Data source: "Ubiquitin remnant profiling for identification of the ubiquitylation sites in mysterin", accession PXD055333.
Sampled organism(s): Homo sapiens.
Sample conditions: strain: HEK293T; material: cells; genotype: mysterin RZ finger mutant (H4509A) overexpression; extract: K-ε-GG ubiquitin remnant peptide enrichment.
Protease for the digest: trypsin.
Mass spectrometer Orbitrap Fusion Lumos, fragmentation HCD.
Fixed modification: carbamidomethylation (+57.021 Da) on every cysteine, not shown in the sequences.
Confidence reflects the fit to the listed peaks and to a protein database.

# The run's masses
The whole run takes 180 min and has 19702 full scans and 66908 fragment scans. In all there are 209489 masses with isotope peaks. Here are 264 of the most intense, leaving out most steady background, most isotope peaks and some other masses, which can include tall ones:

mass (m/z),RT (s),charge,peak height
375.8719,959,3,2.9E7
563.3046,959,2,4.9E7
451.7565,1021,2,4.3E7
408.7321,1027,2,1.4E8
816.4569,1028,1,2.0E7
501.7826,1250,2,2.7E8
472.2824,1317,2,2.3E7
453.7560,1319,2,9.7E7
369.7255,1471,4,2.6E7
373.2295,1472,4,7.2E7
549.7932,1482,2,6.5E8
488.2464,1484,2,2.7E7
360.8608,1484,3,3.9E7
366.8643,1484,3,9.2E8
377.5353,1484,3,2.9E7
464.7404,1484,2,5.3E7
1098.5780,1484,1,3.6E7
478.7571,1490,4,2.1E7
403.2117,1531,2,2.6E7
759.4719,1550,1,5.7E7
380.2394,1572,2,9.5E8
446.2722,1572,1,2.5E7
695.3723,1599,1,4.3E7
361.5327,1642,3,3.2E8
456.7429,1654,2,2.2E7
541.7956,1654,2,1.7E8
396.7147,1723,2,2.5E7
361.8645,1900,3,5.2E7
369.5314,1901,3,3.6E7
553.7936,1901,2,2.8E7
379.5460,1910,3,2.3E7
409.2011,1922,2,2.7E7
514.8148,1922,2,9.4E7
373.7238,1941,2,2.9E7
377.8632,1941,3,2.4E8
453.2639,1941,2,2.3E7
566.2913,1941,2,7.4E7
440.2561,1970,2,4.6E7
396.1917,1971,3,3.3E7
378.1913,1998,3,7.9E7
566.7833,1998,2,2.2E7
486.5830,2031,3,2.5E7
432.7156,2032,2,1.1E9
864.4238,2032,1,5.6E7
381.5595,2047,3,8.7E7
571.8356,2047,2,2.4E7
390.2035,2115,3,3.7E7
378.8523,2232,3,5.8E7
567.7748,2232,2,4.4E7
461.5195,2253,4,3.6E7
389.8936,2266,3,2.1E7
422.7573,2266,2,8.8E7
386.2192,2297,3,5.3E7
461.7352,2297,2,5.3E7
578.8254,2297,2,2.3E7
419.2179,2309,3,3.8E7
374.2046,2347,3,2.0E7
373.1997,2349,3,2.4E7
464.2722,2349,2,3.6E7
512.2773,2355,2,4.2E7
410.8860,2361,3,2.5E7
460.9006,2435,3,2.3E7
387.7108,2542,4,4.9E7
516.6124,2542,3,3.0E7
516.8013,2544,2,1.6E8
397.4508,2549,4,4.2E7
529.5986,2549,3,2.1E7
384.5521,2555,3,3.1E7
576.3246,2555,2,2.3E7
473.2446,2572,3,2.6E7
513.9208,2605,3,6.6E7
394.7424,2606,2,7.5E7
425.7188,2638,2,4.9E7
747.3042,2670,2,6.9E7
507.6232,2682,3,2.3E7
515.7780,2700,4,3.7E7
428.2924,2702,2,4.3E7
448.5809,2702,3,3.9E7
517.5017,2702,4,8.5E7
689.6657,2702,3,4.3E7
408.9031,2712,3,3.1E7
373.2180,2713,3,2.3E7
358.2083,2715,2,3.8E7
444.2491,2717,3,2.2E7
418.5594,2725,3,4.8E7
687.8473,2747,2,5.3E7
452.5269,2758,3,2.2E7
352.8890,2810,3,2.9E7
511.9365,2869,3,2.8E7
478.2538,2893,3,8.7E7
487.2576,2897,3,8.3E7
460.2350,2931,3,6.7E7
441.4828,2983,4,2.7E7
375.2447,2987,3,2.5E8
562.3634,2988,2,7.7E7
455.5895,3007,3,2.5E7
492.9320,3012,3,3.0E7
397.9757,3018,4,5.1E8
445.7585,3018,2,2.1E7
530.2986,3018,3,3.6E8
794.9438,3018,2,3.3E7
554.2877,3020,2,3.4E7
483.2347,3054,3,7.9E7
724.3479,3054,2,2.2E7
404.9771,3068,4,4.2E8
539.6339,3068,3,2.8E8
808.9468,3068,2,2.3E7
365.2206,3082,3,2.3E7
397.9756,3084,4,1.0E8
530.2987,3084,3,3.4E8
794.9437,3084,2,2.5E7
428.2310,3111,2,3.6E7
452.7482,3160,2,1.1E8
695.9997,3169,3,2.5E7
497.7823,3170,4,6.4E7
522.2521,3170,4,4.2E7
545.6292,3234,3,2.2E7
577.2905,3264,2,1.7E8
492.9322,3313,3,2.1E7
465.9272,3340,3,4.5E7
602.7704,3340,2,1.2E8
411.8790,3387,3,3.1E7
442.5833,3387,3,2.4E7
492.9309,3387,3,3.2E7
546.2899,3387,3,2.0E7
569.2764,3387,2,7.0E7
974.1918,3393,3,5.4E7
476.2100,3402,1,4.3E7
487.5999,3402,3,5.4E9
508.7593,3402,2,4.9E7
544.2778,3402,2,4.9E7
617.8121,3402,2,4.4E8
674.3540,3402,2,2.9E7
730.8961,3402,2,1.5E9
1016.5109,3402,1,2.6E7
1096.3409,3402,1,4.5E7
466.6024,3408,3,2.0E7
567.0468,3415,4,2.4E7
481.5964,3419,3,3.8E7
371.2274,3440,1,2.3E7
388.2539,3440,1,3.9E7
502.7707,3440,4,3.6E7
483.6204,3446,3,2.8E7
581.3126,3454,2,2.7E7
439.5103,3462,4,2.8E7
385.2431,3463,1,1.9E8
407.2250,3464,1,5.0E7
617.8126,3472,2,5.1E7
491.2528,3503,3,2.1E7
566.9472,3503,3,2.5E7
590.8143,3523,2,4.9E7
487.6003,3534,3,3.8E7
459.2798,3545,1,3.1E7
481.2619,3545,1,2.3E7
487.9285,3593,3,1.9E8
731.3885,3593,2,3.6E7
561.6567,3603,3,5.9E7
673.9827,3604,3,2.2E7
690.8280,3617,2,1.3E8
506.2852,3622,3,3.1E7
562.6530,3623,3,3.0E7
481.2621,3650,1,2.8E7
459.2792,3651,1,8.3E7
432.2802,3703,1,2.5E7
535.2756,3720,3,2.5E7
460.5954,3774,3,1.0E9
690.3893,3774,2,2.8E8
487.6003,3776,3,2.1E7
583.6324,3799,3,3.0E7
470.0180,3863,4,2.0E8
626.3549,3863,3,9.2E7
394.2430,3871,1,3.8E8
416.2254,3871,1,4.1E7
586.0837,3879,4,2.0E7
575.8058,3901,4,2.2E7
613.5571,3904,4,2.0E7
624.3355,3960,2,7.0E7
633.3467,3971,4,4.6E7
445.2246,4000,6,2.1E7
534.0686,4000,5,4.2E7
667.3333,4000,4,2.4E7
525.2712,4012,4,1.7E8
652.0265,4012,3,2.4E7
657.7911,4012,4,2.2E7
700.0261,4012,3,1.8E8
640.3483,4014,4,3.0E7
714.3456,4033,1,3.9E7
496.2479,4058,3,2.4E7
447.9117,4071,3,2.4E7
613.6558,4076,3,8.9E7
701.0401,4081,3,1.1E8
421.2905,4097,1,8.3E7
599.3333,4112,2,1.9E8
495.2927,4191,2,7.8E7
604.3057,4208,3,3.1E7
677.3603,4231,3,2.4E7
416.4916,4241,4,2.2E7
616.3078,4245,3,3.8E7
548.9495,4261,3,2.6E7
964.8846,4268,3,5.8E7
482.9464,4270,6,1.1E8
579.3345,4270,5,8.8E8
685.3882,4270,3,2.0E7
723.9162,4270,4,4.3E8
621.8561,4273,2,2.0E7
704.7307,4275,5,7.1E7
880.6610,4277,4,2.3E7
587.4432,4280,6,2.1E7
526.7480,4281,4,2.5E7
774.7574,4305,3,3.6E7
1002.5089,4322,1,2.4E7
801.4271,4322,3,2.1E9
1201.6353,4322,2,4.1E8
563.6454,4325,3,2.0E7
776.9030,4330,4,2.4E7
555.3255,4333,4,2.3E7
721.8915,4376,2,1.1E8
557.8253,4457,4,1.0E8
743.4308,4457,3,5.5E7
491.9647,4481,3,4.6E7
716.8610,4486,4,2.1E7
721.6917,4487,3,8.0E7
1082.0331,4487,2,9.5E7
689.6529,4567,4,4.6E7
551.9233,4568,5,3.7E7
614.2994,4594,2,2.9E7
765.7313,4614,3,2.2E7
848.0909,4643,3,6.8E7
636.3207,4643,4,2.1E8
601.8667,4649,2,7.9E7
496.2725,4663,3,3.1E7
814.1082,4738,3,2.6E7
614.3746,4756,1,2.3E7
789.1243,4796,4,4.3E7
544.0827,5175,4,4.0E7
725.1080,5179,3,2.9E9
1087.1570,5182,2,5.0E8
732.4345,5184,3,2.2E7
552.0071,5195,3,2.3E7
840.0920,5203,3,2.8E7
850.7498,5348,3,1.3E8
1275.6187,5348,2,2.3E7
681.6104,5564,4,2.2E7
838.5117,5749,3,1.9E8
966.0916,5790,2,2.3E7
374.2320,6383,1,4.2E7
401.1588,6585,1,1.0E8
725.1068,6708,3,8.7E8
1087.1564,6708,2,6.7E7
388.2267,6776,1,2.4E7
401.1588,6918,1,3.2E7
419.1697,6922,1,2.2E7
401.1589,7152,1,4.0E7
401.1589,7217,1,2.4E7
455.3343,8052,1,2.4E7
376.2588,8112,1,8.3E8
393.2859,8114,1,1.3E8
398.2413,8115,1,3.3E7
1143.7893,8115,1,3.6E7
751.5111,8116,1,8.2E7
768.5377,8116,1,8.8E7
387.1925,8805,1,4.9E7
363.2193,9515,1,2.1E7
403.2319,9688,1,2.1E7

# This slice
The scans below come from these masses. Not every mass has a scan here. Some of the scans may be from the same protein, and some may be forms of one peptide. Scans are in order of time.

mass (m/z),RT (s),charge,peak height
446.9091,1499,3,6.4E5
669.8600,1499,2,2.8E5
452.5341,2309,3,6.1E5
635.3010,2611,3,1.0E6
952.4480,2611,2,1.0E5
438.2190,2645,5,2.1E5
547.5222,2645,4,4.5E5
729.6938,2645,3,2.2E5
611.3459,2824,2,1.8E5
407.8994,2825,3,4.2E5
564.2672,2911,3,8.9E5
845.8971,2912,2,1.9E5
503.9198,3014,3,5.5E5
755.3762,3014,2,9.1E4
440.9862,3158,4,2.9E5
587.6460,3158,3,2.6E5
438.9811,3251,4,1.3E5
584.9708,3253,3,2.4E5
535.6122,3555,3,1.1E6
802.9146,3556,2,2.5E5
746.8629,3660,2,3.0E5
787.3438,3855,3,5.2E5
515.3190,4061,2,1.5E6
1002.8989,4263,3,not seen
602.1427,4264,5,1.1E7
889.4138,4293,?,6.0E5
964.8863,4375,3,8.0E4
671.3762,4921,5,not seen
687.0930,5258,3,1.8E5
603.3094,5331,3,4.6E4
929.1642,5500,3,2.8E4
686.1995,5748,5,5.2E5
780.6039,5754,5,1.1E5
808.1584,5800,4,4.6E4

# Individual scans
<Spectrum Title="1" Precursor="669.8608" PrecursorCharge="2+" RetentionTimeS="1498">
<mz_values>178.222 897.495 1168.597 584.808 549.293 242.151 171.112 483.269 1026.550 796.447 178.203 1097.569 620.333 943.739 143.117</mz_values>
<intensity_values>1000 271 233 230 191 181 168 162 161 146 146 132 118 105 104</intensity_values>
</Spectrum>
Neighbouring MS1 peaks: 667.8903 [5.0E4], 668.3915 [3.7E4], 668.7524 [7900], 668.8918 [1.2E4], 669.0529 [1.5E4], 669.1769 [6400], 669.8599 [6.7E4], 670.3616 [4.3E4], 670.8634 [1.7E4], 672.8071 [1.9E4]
Potential peptides:
1. VAAAETAK[+114.0429]HQAK (confidence 0.98)
What each peak is: [(483.269, "y(4)"), (796.447, "y(6)"), (897.495, "y(7)"), (1026.550, "y(8)"), (1097.569, "y(9)"), (549.293, "y(9)^2"), (1168.597, "y(10)"), (584.808, "y(10)^2"), (620.333, "y(11)^2"), (171.112, "b(2)"), (242.151, "b(3)"), (143.117, "a(2)")]

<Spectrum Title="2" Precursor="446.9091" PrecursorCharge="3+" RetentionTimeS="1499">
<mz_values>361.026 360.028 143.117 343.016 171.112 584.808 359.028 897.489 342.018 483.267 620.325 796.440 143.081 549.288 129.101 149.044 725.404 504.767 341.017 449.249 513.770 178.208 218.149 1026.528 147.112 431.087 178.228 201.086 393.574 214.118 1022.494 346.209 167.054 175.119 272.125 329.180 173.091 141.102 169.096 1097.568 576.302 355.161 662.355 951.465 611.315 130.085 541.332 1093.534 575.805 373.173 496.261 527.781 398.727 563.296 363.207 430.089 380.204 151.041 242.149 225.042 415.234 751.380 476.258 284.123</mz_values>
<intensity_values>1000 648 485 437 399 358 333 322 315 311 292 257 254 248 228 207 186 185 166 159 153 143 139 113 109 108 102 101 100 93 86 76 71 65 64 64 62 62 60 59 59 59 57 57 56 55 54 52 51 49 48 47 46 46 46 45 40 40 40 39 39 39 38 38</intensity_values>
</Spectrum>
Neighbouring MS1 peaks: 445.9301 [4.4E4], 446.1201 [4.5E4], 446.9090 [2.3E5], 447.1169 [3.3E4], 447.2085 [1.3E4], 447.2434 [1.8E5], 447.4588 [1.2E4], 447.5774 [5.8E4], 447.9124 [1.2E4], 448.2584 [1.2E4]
The same neutral mass as scan 1, at another charge and at about the same time. Recurring here: that scan's y(4), y(6), y(7), y(8), y(9), y(9)^2, y(10)^2 and y(11)^2.
Potential peptides:
1. VAAAETAK[+114.0429]HQAK (confidence 0.99)
What each peak is: [(147.112, "y(1)"), (218.149, "y(2)"), (346.209, "y(3)"), (483.267, "y(4)"), (725.404, "y(5)"), (363.207, "y(5)^2"), (796.440, "y(6)"), (398.727, "y(6)^2"), (897.489, "y(7)"), (449.249, "y(7)^2"), (1026.528, "y(8)"), (513.770, "y(8)^2"), (1097.568, "y(9)"), (549.288, "y(9)^2"), (584.808, "y(10)^2"), (620.325, "y(11)^2"), (171.112, "b(2)"), (242.149, "b(3)"), (129.101, "y(1)-H2O"), (130.085, "y(1)-NH3"), (329.180, "y(3)-NH3"), (504.767, "y(8)-H2O^2"), (575.805, "y(10)-H2O^2"), (611.315, "y(11)-H2O^2"), (143.117, "a(2)"), (143.081, "int(AA)"), (173.091, "int(TA)"), (201.086, "int(AE)"), (214.118, "int(AAA)"), (272.125, "int(AAE)"), (373.173, "int(AAET)"), (380.204, "int(K[+114.0429]H)"), (576.302, "y(10)-H2O^2 M+1")]

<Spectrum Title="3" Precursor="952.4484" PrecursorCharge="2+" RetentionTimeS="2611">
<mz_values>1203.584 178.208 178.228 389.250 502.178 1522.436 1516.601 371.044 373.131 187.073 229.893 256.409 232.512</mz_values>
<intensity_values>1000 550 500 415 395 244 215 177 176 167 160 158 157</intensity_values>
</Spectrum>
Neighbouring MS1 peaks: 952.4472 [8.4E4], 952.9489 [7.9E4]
Potential peptides:
1. [+42.0106]-SDQEAKPSTEDLGDK[+114.0429]K (confidence 0.85)
2. [+42.0106]-SDQEAKPSTEDLGDKK[+114.0429] (confidence 0.05)
Same sequence; the site is what is uncertain.
What each peak is, assuming the first: [(389.250, "y(2)"), (1203.584, "y(10)"), (373.131, "b(3)"), (502.178, "b(4)")]

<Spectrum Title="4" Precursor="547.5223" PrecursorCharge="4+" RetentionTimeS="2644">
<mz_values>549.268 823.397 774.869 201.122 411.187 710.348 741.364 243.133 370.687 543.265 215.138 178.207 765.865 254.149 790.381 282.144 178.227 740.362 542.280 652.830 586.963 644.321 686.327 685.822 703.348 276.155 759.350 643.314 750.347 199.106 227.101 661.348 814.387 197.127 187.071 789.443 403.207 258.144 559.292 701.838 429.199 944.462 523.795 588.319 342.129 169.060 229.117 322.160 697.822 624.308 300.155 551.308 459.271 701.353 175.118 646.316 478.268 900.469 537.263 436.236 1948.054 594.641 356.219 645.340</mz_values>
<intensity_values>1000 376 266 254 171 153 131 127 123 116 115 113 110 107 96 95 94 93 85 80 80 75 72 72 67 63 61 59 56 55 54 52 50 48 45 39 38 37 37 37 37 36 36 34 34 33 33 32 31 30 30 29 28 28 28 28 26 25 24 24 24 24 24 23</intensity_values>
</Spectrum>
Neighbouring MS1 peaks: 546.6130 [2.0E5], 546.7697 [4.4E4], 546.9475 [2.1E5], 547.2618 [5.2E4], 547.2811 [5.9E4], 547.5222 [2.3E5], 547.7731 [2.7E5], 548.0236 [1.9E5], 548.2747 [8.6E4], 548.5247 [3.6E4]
Potential peptides:
1. EGLELPEDEEEKKKQEEK (confidence 0.99)
What each peak is: [(276.155, "y(2)"), (661.348, "y(5)"), (789.443, "y(6)"), (459.271, "y(7)^2"), (523.795, "y(8)^2"), (588.319, "y(9)^2"), (652.830, "y(10)^2"), (710.348, "y(11)^2"), (774.869, "y(12)^2"), (823.397, "y(13)^2"), (549.268, "y(13)^3"), (586.963, "y(14)^3"), (944.462, "y(15)^2"), (187.071, "b(2)"), (300.155, "b(3)"), (429.199, "b(4)"), (542.280, "b(5)"), (258.144, "y(2)-H2O"), (644.321, "y(5)-NH3"), (701.353, "y(11)-H2O^2"), (701.838, "y(11)-NH3^2"), (765.865, "y(12)-H2O^2"), (814.387, "y(13)-H2O^2"), (169.060, "b(2)-H2O"), (282.144, "b(3)-H2O"), (411.187, "b(4)-H2O"), (543.265, "parent-NH3^4"), (199.106, "int(PE-CO)"), (215.138, "int(LE-CO)"), (227.101, "int(PE)"), (243.133, "int(LE)"), (342.129, "int(PED)"), (356.219, "int(LEL)")]

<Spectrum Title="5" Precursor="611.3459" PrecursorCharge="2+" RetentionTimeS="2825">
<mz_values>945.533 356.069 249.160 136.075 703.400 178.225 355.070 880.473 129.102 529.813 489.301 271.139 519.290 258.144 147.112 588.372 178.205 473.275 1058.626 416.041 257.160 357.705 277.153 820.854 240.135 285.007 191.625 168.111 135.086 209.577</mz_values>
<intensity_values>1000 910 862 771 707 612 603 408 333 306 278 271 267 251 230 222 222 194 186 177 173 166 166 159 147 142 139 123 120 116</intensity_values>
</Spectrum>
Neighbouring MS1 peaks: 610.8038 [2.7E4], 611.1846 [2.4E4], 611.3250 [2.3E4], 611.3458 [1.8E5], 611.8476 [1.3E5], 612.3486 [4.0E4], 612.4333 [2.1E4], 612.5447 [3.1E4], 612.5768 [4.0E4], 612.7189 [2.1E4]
Potential peptides:
1. YLK[+114.0429]DVTLQK (confidence 0.99)
What each peak is: [(147.112, "y(1)"), (489.301, "y(4)"), (588.372, "y(5)"), (703.400, "y(6)"), (945.533, "y(7)"), (473.275, "y(7)^2"), (1058.626, "y(8)"), (529.813, "y(8)^2"), (277.153, "b(2)"), (519.290, "b(3)"), (129.102, "y(1)-H2O"), (257.160, "y(2)-H2O"), (258.144, "y(2)-NH3"), (249.160, "a(2)"), (136.075, "immonium Y")]

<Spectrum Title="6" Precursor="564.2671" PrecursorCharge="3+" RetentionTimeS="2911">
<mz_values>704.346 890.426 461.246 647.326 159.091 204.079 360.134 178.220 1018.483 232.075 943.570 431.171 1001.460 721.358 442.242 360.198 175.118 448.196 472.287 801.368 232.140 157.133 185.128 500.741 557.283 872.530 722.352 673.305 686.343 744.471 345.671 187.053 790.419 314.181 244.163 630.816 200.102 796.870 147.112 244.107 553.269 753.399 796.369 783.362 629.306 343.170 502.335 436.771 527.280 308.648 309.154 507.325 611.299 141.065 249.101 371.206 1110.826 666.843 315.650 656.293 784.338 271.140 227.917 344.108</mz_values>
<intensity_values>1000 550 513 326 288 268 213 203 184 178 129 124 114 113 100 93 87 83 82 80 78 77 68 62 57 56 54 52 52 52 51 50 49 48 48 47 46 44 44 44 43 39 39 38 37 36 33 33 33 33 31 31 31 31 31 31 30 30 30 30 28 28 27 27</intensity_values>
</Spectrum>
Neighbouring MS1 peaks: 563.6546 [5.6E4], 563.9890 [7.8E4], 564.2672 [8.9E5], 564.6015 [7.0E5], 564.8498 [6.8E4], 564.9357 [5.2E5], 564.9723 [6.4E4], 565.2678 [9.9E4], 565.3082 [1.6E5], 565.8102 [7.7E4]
Potential peptides:
1. CAQAK[+114.0429]QWGWTQGR (confidence 0.99)
What each peak is: [(175.118, "y(1)"), (232.140, "y(2)"), (360.198, "y(3)"), (461.246, "y(4)"), (647.326, "y(5)"), (704.346, "y(6)"), (890.426, "y(7)"), (1018.483, "y(8)"), (630.816, "y(9)^2"), (232.075, "b(2)"), (360.134, "b(3)"), (431.171, "b(4)"), (673.305, "b(5)"), (801.368, "b(6)"), (343.170, "y(3)-NH3"), (315.650, "y(5)-NH3^2"), (1001.460, "y(8)-NH3"), (500.741, "y(8)-H2O^2"), (721.358, "y(11)-H2O^2"), (783.362, "b(6)-H2O"), (784.338, "b(6)-NH3"), (204.079, "a(2)"), (200.102, "int(AQ)"), (244.107, "int(WG)"), (271.140, "int(AQA)"), (314.181, "int(AK[+114.0429])"), (371.206, "int(K[+114.0429]Q)"), (442.242, "int(QAK[+114.0429])"), (557.283, "int(K[+114.0429]QW)"), (159.091, "immonium W")]

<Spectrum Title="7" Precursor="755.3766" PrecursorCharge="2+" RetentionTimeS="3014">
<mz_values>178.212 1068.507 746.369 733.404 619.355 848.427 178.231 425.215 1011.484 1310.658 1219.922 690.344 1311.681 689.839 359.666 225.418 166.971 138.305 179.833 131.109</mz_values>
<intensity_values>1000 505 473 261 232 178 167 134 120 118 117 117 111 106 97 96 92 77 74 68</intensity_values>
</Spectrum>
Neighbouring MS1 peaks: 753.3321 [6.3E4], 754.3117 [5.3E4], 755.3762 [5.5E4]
Potential peptides:
1. QAK[+114.0429]GYDNPSFLR (confidence 0.99)
What each peak is: [(619.355, "y(5)"), (733.404, "y(6)"), (848.427, "y(7)"), (1011.484, "y(8)"), (1068.507, "y(9)"), (1310.658, "y(10)"), (425.215, "b(3)-NH3"), (746.369, "parent-H2O^2")]

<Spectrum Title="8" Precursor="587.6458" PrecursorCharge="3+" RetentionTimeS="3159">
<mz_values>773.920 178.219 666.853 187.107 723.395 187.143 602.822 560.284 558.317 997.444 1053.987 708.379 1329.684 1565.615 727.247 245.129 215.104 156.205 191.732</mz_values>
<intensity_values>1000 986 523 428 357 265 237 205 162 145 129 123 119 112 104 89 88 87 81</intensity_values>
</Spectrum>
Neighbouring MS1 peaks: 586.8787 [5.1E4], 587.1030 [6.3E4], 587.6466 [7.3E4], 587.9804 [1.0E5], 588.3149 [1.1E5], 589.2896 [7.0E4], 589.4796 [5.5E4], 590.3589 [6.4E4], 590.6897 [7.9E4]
Potential peptides:
1. DVTLQK[+114.0429]QCVPFRR (confidence 0.90)
What each peak is: [(602.822, "y(8)^2"), (666.853, "y(9)^2"), (723.395, "y(10)^2"), (773.920, "y(11)^2"), (215.104, "b(2)"), (558.317, "y(4)-NH3"), (187.107, "a(2)"), (245.129, "int(PF)")]

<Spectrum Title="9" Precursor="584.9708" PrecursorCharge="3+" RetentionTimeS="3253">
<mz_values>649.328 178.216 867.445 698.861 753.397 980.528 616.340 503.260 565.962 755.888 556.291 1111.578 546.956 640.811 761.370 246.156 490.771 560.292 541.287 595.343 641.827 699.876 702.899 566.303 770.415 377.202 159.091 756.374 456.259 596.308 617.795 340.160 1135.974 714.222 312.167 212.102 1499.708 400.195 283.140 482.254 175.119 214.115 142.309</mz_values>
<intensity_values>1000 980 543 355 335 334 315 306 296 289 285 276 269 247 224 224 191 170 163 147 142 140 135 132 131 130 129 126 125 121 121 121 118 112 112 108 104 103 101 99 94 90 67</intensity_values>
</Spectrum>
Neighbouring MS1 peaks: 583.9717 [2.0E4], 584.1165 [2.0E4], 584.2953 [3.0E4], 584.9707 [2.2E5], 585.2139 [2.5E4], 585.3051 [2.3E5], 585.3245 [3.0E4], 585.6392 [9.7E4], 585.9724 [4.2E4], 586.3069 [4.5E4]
Potential peptides:
1. K[+114.0429]NVWMINHLQEAR (confidence 0.99)
What each peak is: [(175.119, "y(1)"), (246.156, "y(2)"), (503.260, "y(4)"), (616.340, "y(5)"), (753.397, "y(6)"), (377.202, "y(6)^2"), (867.445, "y(7)"), (980.528, "y(8)"), (490.771, "y(8)^2"), (1111.578, "y(9)"), (556.291, "y(9)^2"), (649.328, "y(10)^2"), (698.861, "y(11)^2"), (755.888, "y(12)^2"), (456.259, "b(3)"), (482.254, "y(8)-NH3^2"), (640.811, "y(10)-NH3^2"), (340.160, "b(2)-NH3"), (400.195, "int(NVW)"), (159.091, "immonium W")]

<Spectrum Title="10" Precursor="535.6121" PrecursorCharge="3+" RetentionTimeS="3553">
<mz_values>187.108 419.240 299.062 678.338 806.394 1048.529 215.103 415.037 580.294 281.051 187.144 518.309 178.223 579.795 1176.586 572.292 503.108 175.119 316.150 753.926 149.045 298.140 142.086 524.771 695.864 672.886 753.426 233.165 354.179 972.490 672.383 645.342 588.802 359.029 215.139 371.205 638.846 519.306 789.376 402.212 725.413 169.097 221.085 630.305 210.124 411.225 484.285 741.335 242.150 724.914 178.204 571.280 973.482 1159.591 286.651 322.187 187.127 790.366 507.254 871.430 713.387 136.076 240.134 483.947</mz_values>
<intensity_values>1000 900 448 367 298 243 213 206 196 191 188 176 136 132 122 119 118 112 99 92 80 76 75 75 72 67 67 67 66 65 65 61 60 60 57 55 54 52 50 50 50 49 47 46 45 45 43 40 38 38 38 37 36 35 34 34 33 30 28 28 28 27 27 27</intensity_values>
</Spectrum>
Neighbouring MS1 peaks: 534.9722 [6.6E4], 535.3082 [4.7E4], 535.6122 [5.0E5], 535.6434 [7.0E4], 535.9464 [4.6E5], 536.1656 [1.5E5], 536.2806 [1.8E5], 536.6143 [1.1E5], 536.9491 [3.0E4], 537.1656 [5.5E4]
Against scan 8, this peptide measures about 156.10 Da lighter. Shared peaks include scan 8's b(2). Moved by the same mass, divided by the ion's charge: that scan's y(8)^2 to 524.771 (y(7)^2 here), y(9)^2 to 588.802 (y(8)^2 here), y(10)^2 to 645.342 (y(9)^2 here), y(11)^2 to 695.864 (y(10)^2 here).
Potential peptides:
1. DVTLQK[+114.0429]QCVPFR (confidence 0.99)
What each peak is: [(175.119, "y(1)"), (322.187, "y(2)"), (419.240, "y(3)"), (210.124, "y(3)^2"), (518.309, "y(4)"), (678.338, "y(5)"), (806.394, "y(6)"), (1048.529, "y(7)"), (524.771, "y(7)^2"), (1176.586, "y(8)"), (588.802, "y(8)^2"), (645.342, "y(9)^2"), (695.864, "y(10)^2"), (215.103, "b(2)"), (316.150, "b(3)"), (402.212, "y(3)-NH3"), (789.376, "y(6)-NH3"), (298.140, "b(3)-H2O"), (411.225, "b(4)-H2O"), (187.108, "a(2)"), (187.144, "int(TL-CO)"), (215.139, "int(TL)"), (242.150, "int(LQ)"), (371.205, "int(QK[+114.0429])"), (484.285, "int(LQK[+114.0429])"), (630.305, "int(K[+114.0429]QCV)")]

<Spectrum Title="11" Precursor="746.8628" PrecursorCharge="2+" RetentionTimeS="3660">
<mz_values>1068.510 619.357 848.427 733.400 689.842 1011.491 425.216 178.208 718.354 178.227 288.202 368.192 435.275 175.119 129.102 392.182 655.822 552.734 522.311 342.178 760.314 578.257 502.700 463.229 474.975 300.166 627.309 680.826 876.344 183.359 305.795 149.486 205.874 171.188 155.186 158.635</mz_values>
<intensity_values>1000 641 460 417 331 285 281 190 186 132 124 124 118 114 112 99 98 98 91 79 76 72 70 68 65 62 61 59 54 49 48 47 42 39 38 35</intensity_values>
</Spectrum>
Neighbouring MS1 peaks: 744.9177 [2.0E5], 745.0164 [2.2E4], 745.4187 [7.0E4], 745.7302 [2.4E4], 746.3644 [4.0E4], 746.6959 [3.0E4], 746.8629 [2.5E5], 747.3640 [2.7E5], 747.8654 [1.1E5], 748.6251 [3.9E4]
Compared with scan 7, the neutral mass is about 17.03 Da lighter. Shared peaks include that scan's y(5), y(6), y(7), y(8) and y(9).
Potential peptides:
1. [-17.0265]-QAK[+114.0429]GYDNPSFLR (confidence 0.99)
What each peak is: [(175.119, "y(1)"), (288.202, "y(2)"), (435.275, "y(3)"), (522.311, "y(4)"), (619.357, "y(5)"), (733.400, "y(6)"), (848.427, "y(7)"), (1011.491, "y(8)"), (1068.510, "y(9)"), (655.822, "y(10)^2"), (425.216, "b(3)"), (300.166, "int(K[+114.0429]G)"), (463.229, "int(K[+114.0429]GY)"), (578.257, "int(K[+114.0429]GYD)")]

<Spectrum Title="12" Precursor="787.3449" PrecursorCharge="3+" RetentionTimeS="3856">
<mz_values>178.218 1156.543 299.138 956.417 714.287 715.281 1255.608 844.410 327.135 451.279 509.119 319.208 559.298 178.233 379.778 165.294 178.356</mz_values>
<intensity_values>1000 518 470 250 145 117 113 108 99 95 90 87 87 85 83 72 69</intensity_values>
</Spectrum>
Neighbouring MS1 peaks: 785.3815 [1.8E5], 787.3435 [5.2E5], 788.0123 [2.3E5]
Potential peptides:
1. YYTSASGDEMVSLK[+114.0429]DYCTR (confidence 0.90)
What each peak is: [(714.287, "y(5)"), (956.417, "y(6)"), (1156.543, "y(8)"), (1255.608, "y(9)"), (327.135, "b(2)"), (299.138, "a(2)")]

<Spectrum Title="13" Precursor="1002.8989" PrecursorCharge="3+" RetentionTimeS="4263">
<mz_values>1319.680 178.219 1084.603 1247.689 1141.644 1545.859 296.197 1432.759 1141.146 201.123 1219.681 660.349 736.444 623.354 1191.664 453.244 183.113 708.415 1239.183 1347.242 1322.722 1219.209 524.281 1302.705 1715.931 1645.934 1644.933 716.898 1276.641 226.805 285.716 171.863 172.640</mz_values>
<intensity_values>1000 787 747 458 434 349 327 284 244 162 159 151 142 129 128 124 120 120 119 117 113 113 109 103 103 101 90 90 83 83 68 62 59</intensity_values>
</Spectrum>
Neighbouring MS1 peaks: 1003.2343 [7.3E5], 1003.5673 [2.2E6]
Potential peptides:
1. VTIAQGGVLPNIQAVLLPK[+114.0429]K[+114.0429]TESHHK (confidence 0.30)
What each peak is: [(1319.680, "y(9)"), (660.349, "y(9)^2"), (1432.759, "y(10)"), (716.898, "y(10)^2"), (1545.859, "y(11)"), (1644.933, "y(12)"), (1715.931, "y(13)"), (1084.603, "y(17)^2"), (1141.146, "y(18)^2"), (1219.209, "y(20)^2"), (1247.689, "y(21)^2"), (1347.242, "y(23)^2"), (201.123, "b(2)"), (1239.183, "y(21)-NH3^2"), (1302.705, "y(22)-H2O^2"), (183.113, "b(2)-H2O"), (296.197, "b(3)-H2O"), (708.415, "b(8)-H2O"), (453.244, "int(PNIQ)"), (524.281, "int(PNIQA)"), (623.354, "int(PNIQAV)"), (1141.644, "y(18)^2 M+1"), (1645.934, "y(12) M+1")]

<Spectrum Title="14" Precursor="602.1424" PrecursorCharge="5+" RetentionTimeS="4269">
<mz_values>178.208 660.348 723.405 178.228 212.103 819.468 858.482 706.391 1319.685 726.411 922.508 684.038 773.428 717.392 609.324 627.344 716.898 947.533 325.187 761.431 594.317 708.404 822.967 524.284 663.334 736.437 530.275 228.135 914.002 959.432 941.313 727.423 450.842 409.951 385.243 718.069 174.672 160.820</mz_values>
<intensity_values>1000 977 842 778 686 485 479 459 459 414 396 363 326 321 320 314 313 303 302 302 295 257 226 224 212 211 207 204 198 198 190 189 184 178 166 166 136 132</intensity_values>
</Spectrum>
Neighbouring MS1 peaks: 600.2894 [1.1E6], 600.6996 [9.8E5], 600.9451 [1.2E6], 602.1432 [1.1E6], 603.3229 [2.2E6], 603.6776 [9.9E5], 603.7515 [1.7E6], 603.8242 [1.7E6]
Potential peptides:
1. VTIAQGGVLPNIQAVLLPK[+114.0429]K[+114.0429]TESHHK (confidence 0.20)
2. VTIAQGGVLPNIQAVLLPK[+114.0429]KTESHHK[+114.0429] (confidence 0.10)
3. VTIAQGGVLPNIQAVLLPKK[+114.0429]TESHHK[+114.0429] (confidence 0.05)
Same sequence; the site is what is uncertain.
What each peak is, assuming the first: [(1319.685, "y(9)"), (660.348, "y(9)^2"), (716.898, "y(10)^2"), (773.428, "y(11)^2"), (822.967, "y(12)^2"), (858.482, "y(13)^2"), (922.508, "y(14)^2"), (723.405, "y(17)^3"), (385.243, "b(4)"), (627.344, "b(7)"), (726.411, "b(8)"), (914.002, "y(14)-NH3^2"), (609.324, "b(7)-H2O"), (708.404, "b(8)-H2O"), (212.103, "int(PN)"), (228.135, "int(NI)"), (325.187, "int(LPN)"), (524.284, "int(PNIQA)")]

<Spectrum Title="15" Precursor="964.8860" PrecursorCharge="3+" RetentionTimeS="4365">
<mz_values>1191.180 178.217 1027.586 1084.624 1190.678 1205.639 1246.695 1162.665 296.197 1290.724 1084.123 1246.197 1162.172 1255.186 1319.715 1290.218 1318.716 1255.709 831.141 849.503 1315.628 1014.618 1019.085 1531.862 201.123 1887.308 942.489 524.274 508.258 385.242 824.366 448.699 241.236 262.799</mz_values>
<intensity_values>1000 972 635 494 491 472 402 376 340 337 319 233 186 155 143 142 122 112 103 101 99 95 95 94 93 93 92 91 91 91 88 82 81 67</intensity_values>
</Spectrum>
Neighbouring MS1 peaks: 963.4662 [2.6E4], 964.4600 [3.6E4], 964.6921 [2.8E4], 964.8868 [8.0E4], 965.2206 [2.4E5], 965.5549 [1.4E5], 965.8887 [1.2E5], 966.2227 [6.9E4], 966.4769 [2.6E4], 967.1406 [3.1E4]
Potential peptides:
1. VTIAQGGVLPNIQAVLLPKK[+114.0429]TESHHK (confidence 0.55)
2. VTIAQGGVLPNIQAVLLPK[+114.0429]KTESHHK (confidence 0.35)
Same sequence; the site is what is uncertain.
What each peak is, assuming the first: [(508.258, "y(4)"), (1205.639, "y(9)"), (1318.716, "y(10)"), (1027.586, "y(17)^2"), (1084.123, "y(18)^2"), (1162.172, "y(20)^2"), (1190.678, "y(21)^2"), (1290.218, "y(23)^2"), (201.123, "b(2)"), (385.242, "b(4)"), (1019.085, "y(17)-NH3^2"), (1246.197, "y(22)-NH3^2"), (296.197, "b(3)-H2O"), (1084.624, "y(18)^2 M+1"), (1162.665, "y(20)^2 M+1"), (1191.180, "y(21)^2 M+1"), (1246.695, "y(22)-NH3^2 M+1"), (1290.724, "y(23)^2 M+1"), (1319.715, "y(10) M+1")]

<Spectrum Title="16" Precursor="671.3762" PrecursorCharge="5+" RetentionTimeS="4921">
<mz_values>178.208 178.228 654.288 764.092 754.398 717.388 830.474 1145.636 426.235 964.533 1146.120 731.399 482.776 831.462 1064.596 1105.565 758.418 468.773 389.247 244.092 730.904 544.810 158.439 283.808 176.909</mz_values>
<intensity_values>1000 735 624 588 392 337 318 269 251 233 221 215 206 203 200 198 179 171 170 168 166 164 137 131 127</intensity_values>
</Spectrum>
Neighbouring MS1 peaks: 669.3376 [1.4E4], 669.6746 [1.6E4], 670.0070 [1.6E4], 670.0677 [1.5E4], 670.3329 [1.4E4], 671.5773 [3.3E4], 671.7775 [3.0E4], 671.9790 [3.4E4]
Potential peptides:
1. VRLPCQPLVPGPELRPSAAELK[+114.0429]LEALTQR (confidence 0.60)
What each peak is: [(717.388, "y(6)"), (830.474, "y(7)"), (1145.636, "y(20)^2"), (764.092, "y(20)^3"), (754.398, "b(6)"), (426.235, "b(7)^2"), (964.533, "b(8)"), (482.776, "b(8)^2")]

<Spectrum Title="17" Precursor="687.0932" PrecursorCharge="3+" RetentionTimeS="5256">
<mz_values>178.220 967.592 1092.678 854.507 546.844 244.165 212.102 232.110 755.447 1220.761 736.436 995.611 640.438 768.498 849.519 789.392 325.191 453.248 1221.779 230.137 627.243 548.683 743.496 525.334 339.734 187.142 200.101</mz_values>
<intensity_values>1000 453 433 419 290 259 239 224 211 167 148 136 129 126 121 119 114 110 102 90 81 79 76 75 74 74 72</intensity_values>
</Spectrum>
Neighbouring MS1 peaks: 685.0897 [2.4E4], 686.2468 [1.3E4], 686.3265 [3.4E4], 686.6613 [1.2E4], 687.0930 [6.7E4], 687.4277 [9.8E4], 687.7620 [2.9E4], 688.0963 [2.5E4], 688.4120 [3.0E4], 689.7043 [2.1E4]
Potential peptides:
1. GLEKAKVIQPDGVLLLLPR (confidence 0.60)
What each peak is: [(995.611, "y(9)"), (1092.678, "y(10)"), (546.844, "y(10)^2"), (967.592, "b(9)")]

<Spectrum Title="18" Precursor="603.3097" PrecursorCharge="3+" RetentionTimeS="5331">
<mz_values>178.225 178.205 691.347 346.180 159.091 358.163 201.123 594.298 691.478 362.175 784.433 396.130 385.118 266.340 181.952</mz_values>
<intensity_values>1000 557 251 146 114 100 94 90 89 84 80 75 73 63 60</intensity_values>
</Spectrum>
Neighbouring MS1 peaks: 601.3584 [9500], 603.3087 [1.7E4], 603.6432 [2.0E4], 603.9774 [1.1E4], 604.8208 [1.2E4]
Potential peptides:
1. K[+114.0429]LDLEAWFPGSGAFR (confidence 0.60)
What each peak is: [(594.298, "y(6)"), (691.347, "y(7)"), (346.180, "y(7)^2"), (784.433, "b(6)"), (358.163, "int(DLE)"), (159.091, "immonium W")]

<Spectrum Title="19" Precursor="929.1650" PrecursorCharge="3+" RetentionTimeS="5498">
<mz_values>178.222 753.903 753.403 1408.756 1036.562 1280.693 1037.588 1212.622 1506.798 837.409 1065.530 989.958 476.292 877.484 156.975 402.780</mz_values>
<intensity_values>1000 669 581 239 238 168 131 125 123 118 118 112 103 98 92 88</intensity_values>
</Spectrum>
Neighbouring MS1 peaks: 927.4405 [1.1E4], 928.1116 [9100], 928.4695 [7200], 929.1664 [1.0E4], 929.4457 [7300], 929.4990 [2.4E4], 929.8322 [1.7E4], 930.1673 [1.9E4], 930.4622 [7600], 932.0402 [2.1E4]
Potential peptides:
1. LPQTPLDTGIPFPPVFSTSSAGVK[+114.0429]SK (confidence 0.55)
What each peak is: [(476.292, "y(3)"), (877.484, "y(8)"), (1212.622, "y(11)"), (1408.756, "y(13)"), (753.403, "y(14)^2"), (1036.562, "b(10)"), (1280.693, "b(12)"), (753.903, "y(14)^2 M+1")]

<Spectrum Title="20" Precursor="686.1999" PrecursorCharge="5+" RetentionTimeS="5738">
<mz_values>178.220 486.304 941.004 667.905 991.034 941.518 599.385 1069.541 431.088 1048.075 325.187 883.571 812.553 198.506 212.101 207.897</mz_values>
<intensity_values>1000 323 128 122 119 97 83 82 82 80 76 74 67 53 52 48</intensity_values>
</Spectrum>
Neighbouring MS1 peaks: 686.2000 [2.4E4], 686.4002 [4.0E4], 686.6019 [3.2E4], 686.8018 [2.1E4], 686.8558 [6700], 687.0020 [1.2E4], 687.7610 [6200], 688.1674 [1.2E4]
Potential peptides:
1. NDEELNKLLGKVTIAQGGVLPNIQAVLLPK[+114.0429]K (confidence 0.50)
2. NDEELNKLLGKVTIAQGGVLPNIQAVLLPKK[+114.0429] (confidence 0.05)
Same sequence; the site is what is uncertain.
What each peak is, assuming the first: [(486.304, "y(3)"), (599.385, "y(4)"), (667.905, "y(11)^2"), (1069.541, "b(9)"), (941.004, "b(18)^2"), (325.187, "int(LPN)")]

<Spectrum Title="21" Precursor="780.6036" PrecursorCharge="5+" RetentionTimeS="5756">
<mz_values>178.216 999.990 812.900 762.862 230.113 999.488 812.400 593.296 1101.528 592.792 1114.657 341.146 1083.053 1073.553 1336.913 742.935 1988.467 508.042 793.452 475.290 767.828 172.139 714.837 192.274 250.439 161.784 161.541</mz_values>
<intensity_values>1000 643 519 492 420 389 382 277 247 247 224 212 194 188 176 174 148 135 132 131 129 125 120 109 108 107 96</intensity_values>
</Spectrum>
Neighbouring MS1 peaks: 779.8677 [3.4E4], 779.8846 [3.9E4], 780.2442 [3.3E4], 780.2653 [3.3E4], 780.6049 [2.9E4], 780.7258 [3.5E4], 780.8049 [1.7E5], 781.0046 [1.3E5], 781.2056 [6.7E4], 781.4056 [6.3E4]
Potential peptides:
1. KKEPVGDDESVPENVLSFDDLTADALANLK[+114.0429]VSQIK (confidence 0.60)
What each peak is: [(475.290, "y(4)"), (1114.657, "y(9)"), (742.935, "y(13)^2"), (793.452, "y(14)^2"), (592.792, "b(11)^2"), (762.862, "b(14)^2"), (812.400, "b(15)^2"), (1073.553, "y(19)-NH3^2"), (341.146, "int(PEN)"), (593.296, "b(11)^2 M+1"), (812.900, "b(15)^2 M+1")]

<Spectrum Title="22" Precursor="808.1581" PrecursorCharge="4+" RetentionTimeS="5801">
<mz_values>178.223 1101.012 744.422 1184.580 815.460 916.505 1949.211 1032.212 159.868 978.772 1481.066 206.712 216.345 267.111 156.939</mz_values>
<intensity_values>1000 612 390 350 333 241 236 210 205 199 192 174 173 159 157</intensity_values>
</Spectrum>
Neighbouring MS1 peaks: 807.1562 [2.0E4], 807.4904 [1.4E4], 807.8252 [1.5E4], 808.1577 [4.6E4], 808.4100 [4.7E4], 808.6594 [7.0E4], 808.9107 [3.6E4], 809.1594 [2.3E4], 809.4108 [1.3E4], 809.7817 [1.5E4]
Potential peptides:
1. KKEPVGDDESVPENVLSFDDLTADALANLK (confidence 0.60)
What each peak is: [(744.422, "y(7)"), (815.460, "y(8)"), (916.505, "y(9)"), (1184.580, "b(11)"), (1101.012, "b(20)^2")]

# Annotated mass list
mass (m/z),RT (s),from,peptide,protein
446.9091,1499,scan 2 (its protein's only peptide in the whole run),VAAAETAK[+114.0429]HQAK,UTRN (or a close relative) (rests on one peptide)
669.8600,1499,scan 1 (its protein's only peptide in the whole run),VAAAETAK[+114.0429]HQAK,UTRN (or a close relative) (rests on one peptide)
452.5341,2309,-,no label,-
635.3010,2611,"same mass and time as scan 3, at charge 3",[+42.0106]-SDQEAKPSTEDLGDK[+114.0429]K (site uncertain),SUMO1
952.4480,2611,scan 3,[+42.0106]-SDQEAKPSTEDLGDK[+114.0429]K (site uncertain),SUMO1
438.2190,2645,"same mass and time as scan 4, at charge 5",EGLELPEDEEEKKKQEEK,HSP90AA1 (or a close relative)
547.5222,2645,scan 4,EGLELPEDEEEKKKQEEK,HSP90AA1 (or a close relative)
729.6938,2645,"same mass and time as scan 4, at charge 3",EGLELPEDEEEKKKQEEK,HSP90AA1 (or a close relative)
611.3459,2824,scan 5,YLK[+114.0429]DVTLQK,RPL17
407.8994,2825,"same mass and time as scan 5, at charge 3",YLK[+114.0429]DVTLQK,RPL17
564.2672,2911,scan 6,CAQAK[+114.0429]QWGWTQGR,RPL17
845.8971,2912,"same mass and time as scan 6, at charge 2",CAQAK[+114.0429]QWGWTQGR,RPL17
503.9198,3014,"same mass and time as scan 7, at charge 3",QAK[+114.0429]GYDNPSFLR,ZDHHC17
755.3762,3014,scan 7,QAK[+114.0429]GYDNPSFLR,ZDHHC17
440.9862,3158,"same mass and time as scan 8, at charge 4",DVTLQK[+114.0429]QCVPFRR,RPL17
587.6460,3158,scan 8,DVTLQK[+114.0429]QCVPFRR,RPL17
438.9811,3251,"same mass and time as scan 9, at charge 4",K[+114.0429]NVWMINHLQEAR,ZDHHC17
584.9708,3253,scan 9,K[+114.0429]NVWMINHLQEAR,ZDHHC17
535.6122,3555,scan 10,DVTLQK[+114.0429]QCVPFR,RPL17
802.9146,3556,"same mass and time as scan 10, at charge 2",DVTLQK[+114.0429]QCVPFR,RPL17
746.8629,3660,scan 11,[-17.0265]-QAK[+114.0429]GYDNPSFLR,ZDHHC17
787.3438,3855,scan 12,YYTSASGDEMVSLK[+114.0429]DYCTR,HSP90AA1
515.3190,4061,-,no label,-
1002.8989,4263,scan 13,VTIAQGGVLPNIQAVLLPK[+114.0429]K[+114.0429]TESHHK (only a guess),"H2AC7 (or a close relative), if the peptide is right"
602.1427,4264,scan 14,VTIAQGGVLPNIQAVLLPK[+114.0429]K[+114.0429]TESHHK (only a guess),"H2AC7 (or a close relative), if the peptide is right"
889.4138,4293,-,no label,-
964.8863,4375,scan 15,VTIAQGGVLPNIQAVLLPKK[+114.0429]TESHHK (site uncertain),H2AC7 (or a close relative)
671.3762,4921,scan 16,VRLPCQPLVPGPELRPSAAELK[+114.0429]LEALTQR (uncertain),"LIMD1, if the peptide is right"
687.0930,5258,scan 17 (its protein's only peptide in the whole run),GLEKAKVIQPDGVLLLLPR (uncertain),"MTO1, if the peptide is right (rests on one peptide)"
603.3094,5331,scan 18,K[+114.0429]LDLEAWFPGSGAFR (uncertain),"SARS1, if the peptide is right"
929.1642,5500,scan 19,LPQTPLDTGIPFPPVFSTSSAGVK[+114.0429]SK (uncertain),"KDM3B, if the peptide is right"
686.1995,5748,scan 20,NDEELNKLLGKVTIAQGGVLPNIQAVLLPK[+114.0429]K (uncertain),"H2AC7 (or a close relative), if the peptide is right"
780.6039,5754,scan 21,KKEPVGDDESVPENVLSFDDLTADALANLK[+114.0429]VSQIK (uncertain),"SARS1, if the peptide is right"
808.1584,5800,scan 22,KKEPVGDDESVPENVLSFDDLTADALANLK (uncertain),"SARS1, if the peptide is right"

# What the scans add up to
- Scans 4 and 12: 2 peptides of Heat shock protein HSP 90-alpha (HSP90AA1, P07900). These scans cover residues 465-483 and 547-564 of its 732 residues. 1 of the peptides could also come from a close relative.
- Scans 5, 6, 8 and 10: 4 peptides of Large ribosomal subunit protein uL22 (RPL17, P18621). These scans cover residues 47-62 and 70-82 of its 184 residues.
- Scans 7, 9 and 11: 2 peptides of Palmitoyltransferase ZDHHC17 (ZDHHC17, Q8IUH5). These scans cover residues 269-293 of its 632 residues.